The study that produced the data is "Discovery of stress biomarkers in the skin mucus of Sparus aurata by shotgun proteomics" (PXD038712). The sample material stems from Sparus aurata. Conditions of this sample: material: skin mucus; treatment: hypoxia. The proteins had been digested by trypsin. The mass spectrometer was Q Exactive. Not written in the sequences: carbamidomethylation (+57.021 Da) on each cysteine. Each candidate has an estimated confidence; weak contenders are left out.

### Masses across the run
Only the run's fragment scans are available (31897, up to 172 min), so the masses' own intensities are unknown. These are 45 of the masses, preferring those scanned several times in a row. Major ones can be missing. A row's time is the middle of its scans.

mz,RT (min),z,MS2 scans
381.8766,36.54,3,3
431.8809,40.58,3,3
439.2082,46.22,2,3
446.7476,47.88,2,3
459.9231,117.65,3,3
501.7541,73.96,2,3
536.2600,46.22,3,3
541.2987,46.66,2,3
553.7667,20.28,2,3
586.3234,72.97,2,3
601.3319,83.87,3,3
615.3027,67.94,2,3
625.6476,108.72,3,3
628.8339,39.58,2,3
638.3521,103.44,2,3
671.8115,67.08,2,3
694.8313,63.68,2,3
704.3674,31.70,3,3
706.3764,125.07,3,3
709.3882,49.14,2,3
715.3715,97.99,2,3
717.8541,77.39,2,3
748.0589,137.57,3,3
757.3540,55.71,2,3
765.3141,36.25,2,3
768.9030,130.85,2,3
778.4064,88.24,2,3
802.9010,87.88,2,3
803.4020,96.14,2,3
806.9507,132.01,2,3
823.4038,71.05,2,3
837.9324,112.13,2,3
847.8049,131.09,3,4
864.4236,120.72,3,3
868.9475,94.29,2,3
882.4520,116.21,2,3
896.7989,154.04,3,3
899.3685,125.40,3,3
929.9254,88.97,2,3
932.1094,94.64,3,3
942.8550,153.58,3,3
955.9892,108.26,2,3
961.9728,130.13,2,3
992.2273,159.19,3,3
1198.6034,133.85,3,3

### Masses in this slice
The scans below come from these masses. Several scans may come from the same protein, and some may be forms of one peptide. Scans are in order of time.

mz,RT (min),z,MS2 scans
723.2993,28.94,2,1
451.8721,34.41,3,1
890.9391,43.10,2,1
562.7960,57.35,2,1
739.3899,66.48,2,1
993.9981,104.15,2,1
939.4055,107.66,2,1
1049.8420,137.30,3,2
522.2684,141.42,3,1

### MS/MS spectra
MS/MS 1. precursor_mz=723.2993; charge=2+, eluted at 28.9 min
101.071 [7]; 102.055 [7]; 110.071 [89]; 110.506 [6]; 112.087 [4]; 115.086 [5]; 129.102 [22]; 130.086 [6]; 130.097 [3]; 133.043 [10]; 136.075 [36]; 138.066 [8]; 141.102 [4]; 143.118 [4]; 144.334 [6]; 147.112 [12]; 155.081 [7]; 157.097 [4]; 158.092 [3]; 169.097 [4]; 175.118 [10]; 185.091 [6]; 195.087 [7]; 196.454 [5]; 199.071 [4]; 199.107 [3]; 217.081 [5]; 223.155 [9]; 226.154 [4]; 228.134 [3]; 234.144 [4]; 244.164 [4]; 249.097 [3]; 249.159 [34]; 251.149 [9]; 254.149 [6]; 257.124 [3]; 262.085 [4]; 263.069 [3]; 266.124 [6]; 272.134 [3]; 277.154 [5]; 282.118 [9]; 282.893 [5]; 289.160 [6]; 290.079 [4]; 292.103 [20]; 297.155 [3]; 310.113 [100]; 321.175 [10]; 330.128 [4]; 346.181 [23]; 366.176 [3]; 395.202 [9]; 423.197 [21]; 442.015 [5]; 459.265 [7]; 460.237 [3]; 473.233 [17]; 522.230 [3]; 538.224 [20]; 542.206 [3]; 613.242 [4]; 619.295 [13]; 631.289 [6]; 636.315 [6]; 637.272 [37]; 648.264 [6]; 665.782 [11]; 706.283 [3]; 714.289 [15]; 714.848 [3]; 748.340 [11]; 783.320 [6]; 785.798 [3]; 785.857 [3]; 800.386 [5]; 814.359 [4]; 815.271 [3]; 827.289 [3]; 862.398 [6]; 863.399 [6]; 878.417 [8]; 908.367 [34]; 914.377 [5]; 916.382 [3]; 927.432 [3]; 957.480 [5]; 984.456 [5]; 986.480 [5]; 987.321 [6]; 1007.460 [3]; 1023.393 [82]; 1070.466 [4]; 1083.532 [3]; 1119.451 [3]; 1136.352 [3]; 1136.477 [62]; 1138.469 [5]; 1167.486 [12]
Explained peaks: {"immonium E": 102.055, "immonium H": 110.071, "immonium R-NH3": 112.087, "immonium C(cam)": 133.043, "y1-NH3": 158.092, "y1": 175.118, "int. GH": 195.087, "int. HL-CO": 223.155, "int. IGG": 228.134, "int. HL": 251.149, "int. CE-CO": 262.085, "y3-NH3": 272.134, "a3": 282.118, "y3": 289.160, "int. CE": 290.079, "b3-H2O": 292.103, "b3": 310.113, "y4": 346.181, "int. HLD": 366.176, "a4": 395.202, "b4": 423.197, "y5": 459.265, "b5": 538.224, "y6": 619.295, "y11++": 637.272, "y12++": 665.782, "parent-H2O++": 714.289, "y7": 748.340, "b7": 827.289, "y8": 908.367, "b8": 987.321, "y9": 1023.393, "y10-NH3": 1119.451, "y10": 1136.477}
First choice: DGHLDCECIGGGR [secure, 99%]

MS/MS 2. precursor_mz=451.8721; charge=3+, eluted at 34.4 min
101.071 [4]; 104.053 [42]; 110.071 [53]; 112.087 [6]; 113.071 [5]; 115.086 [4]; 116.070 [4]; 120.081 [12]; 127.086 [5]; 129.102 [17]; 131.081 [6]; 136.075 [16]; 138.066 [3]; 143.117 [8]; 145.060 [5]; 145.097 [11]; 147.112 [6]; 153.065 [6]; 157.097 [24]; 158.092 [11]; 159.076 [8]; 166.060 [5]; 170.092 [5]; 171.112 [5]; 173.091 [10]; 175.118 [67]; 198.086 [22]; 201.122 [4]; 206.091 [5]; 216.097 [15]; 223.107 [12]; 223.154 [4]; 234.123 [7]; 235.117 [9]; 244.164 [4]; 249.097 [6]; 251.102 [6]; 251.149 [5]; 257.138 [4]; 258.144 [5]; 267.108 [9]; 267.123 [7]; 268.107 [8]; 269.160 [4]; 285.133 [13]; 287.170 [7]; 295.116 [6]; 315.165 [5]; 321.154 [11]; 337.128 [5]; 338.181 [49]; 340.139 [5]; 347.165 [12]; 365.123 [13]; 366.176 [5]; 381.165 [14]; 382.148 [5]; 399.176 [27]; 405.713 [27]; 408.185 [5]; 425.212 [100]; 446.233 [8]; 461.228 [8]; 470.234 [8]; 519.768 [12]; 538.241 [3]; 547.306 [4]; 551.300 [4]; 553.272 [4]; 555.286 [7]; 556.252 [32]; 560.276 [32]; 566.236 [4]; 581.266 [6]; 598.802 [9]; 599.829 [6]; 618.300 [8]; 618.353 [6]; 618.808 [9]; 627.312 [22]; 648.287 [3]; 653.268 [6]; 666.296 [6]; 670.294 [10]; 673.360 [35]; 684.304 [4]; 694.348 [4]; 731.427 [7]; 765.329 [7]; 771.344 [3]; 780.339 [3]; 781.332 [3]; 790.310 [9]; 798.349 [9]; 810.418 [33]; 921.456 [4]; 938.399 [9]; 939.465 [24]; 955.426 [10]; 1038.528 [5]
Explained peaks: {"immonium M": 104.053, "immonium H": 110.071, "immonium R-NH3": 112.087, "immonium F": 120.081, "immonium Y": 136.075, "y1-NH3": 158.092, "y1": 175.118, "int. TN-H2O": 198.086, "int. TN": 216.097, "int. SY-CO": 223.107, "a2": 234.123, "int. HP": 235.117, "int. SY": 251.102, "int. FH-CO": 257.138, "int. FH": 285.133, "y2-NH3": 321.154, "y2": 338.181, "b3-H2O": 381.165, "b3-NH3": 382.148, "b3": 399.176, "y3-NH3": 408.185, "y3": 425.212, "y4-H2O": 538.241, "y4": 556.252, "b5-NH3": 566.236, "y5-NH3": 653.268, "b6-H2O": 666.296, "y5": 670.294, "b6": 684.304, "y6": 771.344, "b7-H2O": 780.339, "b7": 798.349, "y8-NH3": 938.399, "y8": 955.426}
First choice: NFHPSTNMSYR [secure, 99%]
Likely interfering peptide: VGSAVEHLNVGDR, charge 3, m/z 451.57; its peaks: b2 157.097, b4 315.165, y3 347.165, y4 446.233, y5 560.276, y6 673.360, y7 810.418, y8 939.465, y9 1038.528

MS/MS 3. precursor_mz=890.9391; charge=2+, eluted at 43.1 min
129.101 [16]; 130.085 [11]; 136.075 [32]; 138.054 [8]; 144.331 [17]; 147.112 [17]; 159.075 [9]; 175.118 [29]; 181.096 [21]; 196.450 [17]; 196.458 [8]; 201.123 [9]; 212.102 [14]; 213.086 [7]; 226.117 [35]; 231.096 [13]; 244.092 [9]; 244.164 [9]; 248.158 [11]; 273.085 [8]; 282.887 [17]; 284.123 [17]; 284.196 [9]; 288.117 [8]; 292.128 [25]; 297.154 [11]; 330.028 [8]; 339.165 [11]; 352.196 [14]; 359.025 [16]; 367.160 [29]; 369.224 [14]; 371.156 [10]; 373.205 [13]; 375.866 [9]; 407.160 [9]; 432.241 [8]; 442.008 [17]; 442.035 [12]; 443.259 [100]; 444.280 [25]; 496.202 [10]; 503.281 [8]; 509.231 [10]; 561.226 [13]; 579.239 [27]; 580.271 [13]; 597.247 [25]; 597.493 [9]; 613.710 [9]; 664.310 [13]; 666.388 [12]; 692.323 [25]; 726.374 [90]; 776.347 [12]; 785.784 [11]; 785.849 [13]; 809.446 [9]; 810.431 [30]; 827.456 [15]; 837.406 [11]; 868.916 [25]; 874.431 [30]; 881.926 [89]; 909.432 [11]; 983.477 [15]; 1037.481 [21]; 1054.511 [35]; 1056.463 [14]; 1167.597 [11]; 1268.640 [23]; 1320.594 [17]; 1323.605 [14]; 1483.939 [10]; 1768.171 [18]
Explained peaks: {"y1-H2O": 129.101, "y1-NH3": 130.085, "y1": 147.112, "int. SA": 159.075, "y2-NH3": 201.123, "int. ET-H2O": 213.086, "b2": 226.117, "int. ET": 231.096, "int. PGE": 284.123, "int. SAE": 288.117, "int. PQA": 297.154, "b4-NH3": 367.160, "y4": 443.259, "b5-NH3": 496.202, "int. PGEPQ": 509.231, "int. PGEPQA": 580.271, "b6-NH3": 597.247, "y7": 726.374, "y8-NH3": 837.406, "parent-H2O++": 881.926, "b9-H2O": 909.432, "y9": 983.477, "b10-H2O": 1037.481, "y10": 1054.511, "y11": 1167.597, "y12": 1268.640, "b13-H2O": 1320.594}
First choice: QPSAETLAEQPGEPQAK [secure, 99%]

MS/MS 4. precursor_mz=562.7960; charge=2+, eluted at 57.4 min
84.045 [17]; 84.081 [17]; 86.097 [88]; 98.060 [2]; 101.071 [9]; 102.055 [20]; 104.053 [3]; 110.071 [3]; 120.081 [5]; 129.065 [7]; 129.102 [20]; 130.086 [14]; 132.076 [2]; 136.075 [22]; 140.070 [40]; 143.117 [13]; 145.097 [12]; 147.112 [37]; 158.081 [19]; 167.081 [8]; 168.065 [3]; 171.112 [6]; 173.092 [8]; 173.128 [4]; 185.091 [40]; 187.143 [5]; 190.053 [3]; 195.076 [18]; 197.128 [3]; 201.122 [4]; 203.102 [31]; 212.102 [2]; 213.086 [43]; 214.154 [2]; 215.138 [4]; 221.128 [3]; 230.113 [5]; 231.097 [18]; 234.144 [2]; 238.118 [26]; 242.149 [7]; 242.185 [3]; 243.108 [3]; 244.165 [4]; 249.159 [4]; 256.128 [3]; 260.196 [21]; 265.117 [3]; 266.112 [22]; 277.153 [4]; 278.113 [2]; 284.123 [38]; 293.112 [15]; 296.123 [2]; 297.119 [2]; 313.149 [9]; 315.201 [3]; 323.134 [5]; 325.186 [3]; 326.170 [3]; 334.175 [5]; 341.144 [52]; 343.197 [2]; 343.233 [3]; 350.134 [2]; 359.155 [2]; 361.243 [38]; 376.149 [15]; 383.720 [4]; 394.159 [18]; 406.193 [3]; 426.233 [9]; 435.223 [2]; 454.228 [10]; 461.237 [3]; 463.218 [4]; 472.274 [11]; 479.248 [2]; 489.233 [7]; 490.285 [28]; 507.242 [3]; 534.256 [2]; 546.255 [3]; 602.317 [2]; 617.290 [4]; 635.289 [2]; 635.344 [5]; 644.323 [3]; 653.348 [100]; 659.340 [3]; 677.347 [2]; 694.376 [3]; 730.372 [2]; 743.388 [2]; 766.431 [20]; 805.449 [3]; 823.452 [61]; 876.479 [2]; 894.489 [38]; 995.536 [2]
Explained peaks: {"immonium E-H2O": 84.045, "immonium K-NH3": 84.081, "immonium L/I": 86.097, "int. AG-CO": 101.071, "a1": 102.055, "int. AG": 129.065, "y1-H2O": 129.102, "y1-NH3": 130.086, "immonium Y": 136.075, "int. GL-CO": 143.117, "int. TA-CO": 145.097, "y1": 147.112, "int. GL": 171.112, "int. TA": 173.092, "int. TL-CO": 187.143, "int. TL-H2O": 197.128, "a2": 203.102, "int. TAG-H2O": 212.102, "b2-H2O": 213.086, "int. TL": 215.138, "int. TAG": 230.113, "b2": 231.097, "int. AGL": 242.149, "y2-H2O": 242.185, "int. LY-CO": 249.159, "y2": 260.196, "int. YE-CO": 265.117, "int. LY": 277.153, "b3-H2O": 284.123, "int. YE": 293.112, "int. GLY": 334.175, "b4-H2O": 341.144, "int. TAGL": 343.197, "y3-H2O": 343.233, "b4": 359.155, "y3": 361.243, "int. YET-H2O": 376.149, "y6++": 383.720, "int. YET": 394.159, "int. LYE": 406.193, "b5-H2O": 454.228, "int. GLYE": 463.218, "y4-H2O": 472.274, "y4": 490.285, "int. LYET": 507.242, "b6-H2O": 617.290, "y5": 653.348, "y6": 766.431, "y7-H2O": 805.449, "y7": 823.452, "y8-H2O": 876.479, "y8": 894.489, "y9": 995.536}
First choice: ETAGLYETLK [secure, 99%]

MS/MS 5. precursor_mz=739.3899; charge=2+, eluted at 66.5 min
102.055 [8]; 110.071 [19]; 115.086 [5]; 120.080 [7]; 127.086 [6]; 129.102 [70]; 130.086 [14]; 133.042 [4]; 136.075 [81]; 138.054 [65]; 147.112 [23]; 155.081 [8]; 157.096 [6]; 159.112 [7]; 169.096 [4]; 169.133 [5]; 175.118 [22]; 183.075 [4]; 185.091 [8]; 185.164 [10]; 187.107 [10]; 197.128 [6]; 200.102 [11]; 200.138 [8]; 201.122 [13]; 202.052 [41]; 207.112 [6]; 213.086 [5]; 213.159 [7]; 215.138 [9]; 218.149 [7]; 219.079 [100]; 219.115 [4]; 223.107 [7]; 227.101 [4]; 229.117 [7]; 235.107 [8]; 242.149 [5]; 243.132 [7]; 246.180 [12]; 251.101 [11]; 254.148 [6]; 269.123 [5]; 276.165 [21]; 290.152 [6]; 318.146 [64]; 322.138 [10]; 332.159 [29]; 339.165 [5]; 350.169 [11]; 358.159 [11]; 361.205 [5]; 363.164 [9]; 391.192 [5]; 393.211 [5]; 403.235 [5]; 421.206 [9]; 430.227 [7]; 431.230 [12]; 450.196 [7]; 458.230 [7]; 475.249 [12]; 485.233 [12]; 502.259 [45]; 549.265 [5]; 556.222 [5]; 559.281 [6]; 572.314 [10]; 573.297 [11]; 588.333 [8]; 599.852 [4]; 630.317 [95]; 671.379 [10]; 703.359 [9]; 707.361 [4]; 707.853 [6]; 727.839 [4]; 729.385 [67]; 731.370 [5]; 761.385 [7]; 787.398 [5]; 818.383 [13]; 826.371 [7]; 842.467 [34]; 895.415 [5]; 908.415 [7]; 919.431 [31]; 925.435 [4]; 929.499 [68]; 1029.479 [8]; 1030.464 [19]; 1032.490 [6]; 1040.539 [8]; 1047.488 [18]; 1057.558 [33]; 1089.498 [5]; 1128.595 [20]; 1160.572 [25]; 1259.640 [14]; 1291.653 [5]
Explained peaks: {"immonium E": 102.055, "immonium Y": 136.075, "a2": 159.112, "b2-H2O": 169.096, "y1": 175.118, "b2": 187.107, "y2": 276.165, "int. SYA": 322.138, "b3-H2O": 332.159, "b3": 350.169, "int. YAQ": 363.164, "a4": 393.211, "b4": 421.206, "int. SYAQ": 450.196, "y4-NH3": 485.233, "y4": 502.259, "b5": 549.265, "y5": 573.297, "y6": 630.317, "y7": 729.385, "b7-H2O": 731.370, "y8": 842.467, "y9": 929.499, "y10-NH3": 1040.539, "y10": 1057.558, "y11": 1128.595, "y12": 1291.653}
First choice: VSYAQSLVGAPETR [secure, 99%]

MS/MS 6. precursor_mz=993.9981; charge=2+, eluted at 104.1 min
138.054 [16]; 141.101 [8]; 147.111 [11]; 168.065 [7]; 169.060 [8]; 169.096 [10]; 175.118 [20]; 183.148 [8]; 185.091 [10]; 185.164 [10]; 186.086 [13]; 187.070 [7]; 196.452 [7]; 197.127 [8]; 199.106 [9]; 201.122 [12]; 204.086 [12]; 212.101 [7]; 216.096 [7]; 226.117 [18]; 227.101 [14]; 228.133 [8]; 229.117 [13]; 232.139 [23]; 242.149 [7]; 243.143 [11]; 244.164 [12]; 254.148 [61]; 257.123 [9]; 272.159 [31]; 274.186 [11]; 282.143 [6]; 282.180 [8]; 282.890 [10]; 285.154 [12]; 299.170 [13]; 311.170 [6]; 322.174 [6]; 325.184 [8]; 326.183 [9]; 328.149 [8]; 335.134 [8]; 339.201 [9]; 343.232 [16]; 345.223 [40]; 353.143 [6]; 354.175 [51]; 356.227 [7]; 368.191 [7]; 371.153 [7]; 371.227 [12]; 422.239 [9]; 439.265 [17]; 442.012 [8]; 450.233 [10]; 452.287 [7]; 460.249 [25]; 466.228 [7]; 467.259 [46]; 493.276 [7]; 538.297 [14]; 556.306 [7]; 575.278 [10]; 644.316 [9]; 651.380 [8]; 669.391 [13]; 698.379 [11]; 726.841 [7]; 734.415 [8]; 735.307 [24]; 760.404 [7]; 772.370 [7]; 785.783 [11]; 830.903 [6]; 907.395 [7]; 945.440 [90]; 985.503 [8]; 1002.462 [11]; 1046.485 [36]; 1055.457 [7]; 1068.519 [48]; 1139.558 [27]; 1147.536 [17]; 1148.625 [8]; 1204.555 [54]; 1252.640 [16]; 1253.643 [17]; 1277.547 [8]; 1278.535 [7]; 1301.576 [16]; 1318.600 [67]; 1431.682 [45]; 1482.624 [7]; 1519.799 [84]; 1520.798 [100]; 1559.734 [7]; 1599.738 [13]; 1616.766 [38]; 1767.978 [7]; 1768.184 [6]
Explained peaks: {"y1": 175.118, "int. GQ": 186.086, "int. TP": 199.106, "int. SL": 201.122, "int. LN": 228.133, "int. DI": 229.117, "y2": 232.139, "int. QL": 242.149, "a3": 244.164, "b3-H2O": 254.148, "b3": 272.159, "int. VGQ": 285.154, "int. GQL": 299.170, "a4": 343.232, "y3": 345.223, "b4": 371.227, "y4": 460.249, "b6-H2O": 538.297, "b6": 556.306, "y5": 575.278, "b7-H2O": 651.380, "b7": 669.391, "y6": 735.307, "y8": 945.440, "y9": 1046.485, "y10": 1147.536, "y11": 1204.555, "y12-NH3": 1301.576, "y12": 1318.600, "y13": 1431.682, "y14": 1559.734, "y15-NH3": 1599.738, "y15": 1616.766}
First choice: ASLVGQLNGTTPICDDIGR [secure, 99%]

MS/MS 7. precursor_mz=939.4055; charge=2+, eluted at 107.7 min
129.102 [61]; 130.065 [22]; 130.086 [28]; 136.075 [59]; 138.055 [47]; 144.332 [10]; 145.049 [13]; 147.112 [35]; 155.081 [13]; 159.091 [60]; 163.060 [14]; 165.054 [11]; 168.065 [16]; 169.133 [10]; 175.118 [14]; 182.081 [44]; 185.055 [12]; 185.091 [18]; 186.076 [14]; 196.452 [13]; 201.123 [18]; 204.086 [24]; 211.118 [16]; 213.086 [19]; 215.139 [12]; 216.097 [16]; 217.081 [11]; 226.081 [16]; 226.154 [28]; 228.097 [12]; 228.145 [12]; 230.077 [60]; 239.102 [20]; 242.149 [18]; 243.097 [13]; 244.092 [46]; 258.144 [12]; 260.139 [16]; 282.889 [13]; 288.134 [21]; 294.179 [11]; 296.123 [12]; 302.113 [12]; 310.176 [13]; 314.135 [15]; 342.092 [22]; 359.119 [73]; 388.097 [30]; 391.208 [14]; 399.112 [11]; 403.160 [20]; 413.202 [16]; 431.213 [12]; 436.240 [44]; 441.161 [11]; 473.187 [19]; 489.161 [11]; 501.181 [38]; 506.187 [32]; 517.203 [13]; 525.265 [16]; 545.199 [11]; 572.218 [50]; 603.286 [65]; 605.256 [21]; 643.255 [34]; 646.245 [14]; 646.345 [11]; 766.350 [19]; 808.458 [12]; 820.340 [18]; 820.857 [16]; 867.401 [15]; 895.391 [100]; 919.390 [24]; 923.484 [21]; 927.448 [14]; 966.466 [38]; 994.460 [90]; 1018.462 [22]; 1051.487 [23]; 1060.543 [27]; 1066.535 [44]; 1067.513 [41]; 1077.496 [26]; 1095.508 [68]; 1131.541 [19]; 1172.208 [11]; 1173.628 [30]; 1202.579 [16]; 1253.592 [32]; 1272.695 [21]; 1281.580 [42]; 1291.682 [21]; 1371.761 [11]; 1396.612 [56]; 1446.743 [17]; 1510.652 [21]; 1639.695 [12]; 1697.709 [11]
Explained peaks: {"immonium Y": 136.075, "immonium W": 159.091, "y1": 182.081, "b2-NH3": 211.118, "b2": 228.145, "y2": 239.102, "int. DNE": 359.119, "b3": 391.208, "int. TWD": 403.160, "int. TWDN": 517.203, "int. WDNE": 545.199, "b5": 603.286, "b6": 766.350, "a7": 867.401, "b7": 895.391, "a8": 966.466, "b8": 994.460, "a9": 1067.513, "b9-H2O": 1077.496, "b9": 1095.508, "a10": 1253.592, "b10": 1281.580, "b11": 1396.612, "b12": 1510.652, "b13": 1639.695}
First choice: ARYPDYEVTWDNEGY [secure, 99%]

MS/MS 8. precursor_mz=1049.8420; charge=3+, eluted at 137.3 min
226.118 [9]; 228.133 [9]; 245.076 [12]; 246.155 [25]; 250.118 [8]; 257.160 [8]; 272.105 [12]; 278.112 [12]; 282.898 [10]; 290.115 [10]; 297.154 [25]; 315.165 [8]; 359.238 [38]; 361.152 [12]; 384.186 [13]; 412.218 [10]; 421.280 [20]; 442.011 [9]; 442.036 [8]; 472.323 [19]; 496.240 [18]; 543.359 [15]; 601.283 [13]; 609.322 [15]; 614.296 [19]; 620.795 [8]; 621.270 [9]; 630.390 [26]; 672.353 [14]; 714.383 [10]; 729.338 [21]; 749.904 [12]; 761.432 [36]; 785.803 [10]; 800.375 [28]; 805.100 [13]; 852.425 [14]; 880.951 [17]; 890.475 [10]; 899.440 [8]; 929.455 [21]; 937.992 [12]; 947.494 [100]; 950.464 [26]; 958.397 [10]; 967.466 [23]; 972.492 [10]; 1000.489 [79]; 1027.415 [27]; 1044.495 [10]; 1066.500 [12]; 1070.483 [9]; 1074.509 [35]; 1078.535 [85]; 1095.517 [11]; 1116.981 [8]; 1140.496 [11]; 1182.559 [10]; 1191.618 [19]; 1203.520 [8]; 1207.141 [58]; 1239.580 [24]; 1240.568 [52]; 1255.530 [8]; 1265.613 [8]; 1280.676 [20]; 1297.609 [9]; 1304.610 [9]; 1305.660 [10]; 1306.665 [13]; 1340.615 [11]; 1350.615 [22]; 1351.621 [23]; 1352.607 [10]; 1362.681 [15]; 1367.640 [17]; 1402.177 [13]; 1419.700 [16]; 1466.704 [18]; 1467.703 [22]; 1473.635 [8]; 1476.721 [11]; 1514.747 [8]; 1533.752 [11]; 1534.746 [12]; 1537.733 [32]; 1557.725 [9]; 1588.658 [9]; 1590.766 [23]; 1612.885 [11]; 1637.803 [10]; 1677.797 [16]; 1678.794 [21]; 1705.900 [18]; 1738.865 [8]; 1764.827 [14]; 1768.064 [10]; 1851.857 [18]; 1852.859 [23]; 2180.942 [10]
Explained peaks: {"y2": 246.155, "int. MSA-H2O": 272.105, "int. MSA": 290.115, "int. PAQ": 297.154, "y3": 359.238, "int. PAQS": 384.186, "y4": 472.323, "y5": 543.359, "y6": 630.390, "b6": 672.353, "y7": 761.432, "y8": 890.475, "b9": 929.455, "y9": 947.494, "a10": 972.492, "b10": 1000.489, "y23++": 1074.509, "y10": 1078.535, "y11": 1191.618, "y12": 1305.660, "y12 isotope": 1306.665, "y13": 1362.681, "y14": 1419.700, "y15": 1476.721, "y16": 1533.752, "y16 isotope": 1534.746, "b16": 1557.725, "y17": 1590.766, "y18": 1677.797, "y18 isotope": 1678.794, "y19": 1764.827, "y20": 1851.857, "y20 isotope": 1852.859}
First choice: TVKDEVEGAAPAQSSSGGGGGNLMGEMSAILAR [secure, 99%]

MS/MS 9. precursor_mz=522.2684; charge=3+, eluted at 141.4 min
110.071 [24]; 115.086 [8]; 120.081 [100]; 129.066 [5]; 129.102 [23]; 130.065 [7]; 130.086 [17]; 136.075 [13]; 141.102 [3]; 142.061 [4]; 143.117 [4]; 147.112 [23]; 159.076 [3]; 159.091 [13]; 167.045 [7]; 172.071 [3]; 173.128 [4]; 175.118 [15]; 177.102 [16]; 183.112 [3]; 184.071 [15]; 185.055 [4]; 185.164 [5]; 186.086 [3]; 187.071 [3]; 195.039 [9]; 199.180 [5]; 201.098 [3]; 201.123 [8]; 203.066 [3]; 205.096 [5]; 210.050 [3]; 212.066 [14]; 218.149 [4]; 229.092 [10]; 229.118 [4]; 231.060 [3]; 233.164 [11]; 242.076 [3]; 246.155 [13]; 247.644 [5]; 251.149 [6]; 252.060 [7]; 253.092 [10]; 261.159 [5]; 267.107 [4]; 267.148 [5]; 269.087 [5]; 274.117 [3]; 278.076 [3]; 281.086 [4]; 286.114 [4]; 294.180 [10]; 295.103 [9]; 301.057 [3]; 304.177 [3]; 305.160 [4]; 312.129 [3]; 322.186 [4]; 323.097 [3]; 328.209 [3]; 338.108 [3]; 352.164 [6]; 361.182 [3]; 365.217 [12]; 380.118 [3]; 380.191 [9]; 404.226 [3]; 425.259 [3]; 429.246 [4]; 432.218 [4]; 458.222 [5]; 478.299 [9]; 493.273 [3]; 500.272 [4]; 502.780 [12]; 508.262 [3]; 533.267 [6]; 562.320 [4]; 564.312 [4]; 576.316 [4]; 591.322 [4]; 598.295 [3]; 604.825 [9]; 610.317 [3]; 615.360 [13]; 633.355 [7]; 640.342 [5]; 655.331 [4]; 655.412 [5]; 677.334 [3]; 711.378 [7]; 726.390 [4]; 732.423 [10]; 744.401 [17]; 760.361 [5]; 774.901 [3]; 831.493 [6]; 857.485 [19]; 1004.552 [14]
Explained peaks: {"immonium H": 110.071, "immonium F": 120.081, "int. GA": 129.066, "y1-H2O": 129.102, "y1-NH3": 130.086, "y1": 147.112, "int. NG": 172.071, "int. GF-CO": 177.102, "y3++": 183.112, "int. GAG": 186.086, "a2": 201.098, "int. GF": 205.096, "b2-NH3": 212.066, "b2": 229.092, "int. FL-CO": 233.164, "int. HL": 251.149, "int. FL": 261.159, "int. EH": 267.107, "b3-NH3": 269.087, "b3": 286.114, "y2": 294.180, "int. HLA": 322.186, "int. GFF": 352.164, "y3": 365.217, "int. LEH": 380.191, "y7++": 429.246, "y4": 478.299, "int. LEHL": 493.273, "y8++": 502.780, "y9++": 576.316, "y10++": 604.825, "y5": 615.360, "y11++": 640.342, "y6-H2O": 726.390, "y6": 744.401, "y7": 857.485, "y8": 1004.552}
First choice: NNGAGFFLEHLAFK [secure, 99%]

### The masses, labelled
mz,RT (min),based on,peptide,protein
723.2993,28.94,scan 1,DGHLDCECIGGGR,PHPT1
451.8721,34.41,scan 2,NFHPSTNMSYR,CASP3
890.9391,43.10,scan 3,QPSAETLAEQPGEPQAK,FOXK1
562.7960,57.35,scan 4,ETAGLYETLK,PSMD8
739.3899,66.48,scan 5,VSYAQSLVGAPETR,UQCRC1
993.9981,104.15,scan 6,ASLVGQLNGTTPICDDIGR,UQCRC1
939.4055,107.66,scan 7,ARYPDYEVTWDNEGY,PHPT1
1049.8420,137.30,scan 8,TVKDEVEGAAPAQSSSGGGGGNLMGEMSAILAR,VASP
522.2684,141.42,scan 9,NNGAGFFLEHLAFK,UQCRC1

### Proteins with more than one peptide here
- Scans 1 and 7: 2 peptides of 14 kDa phosphohistidine phosphatase (PHPT1, A0A671YVG0). These scans cover residues 69-81 and 114-128 of its 128 residues.
- Scans 5, 6 and 9: 3 peptides of Mitochondrial-processing peptidase subunit beta (UQCRC1, A0A671VLZ9). These scans cover residues 106-119, 156-169 and 467-485 of its 550 residues.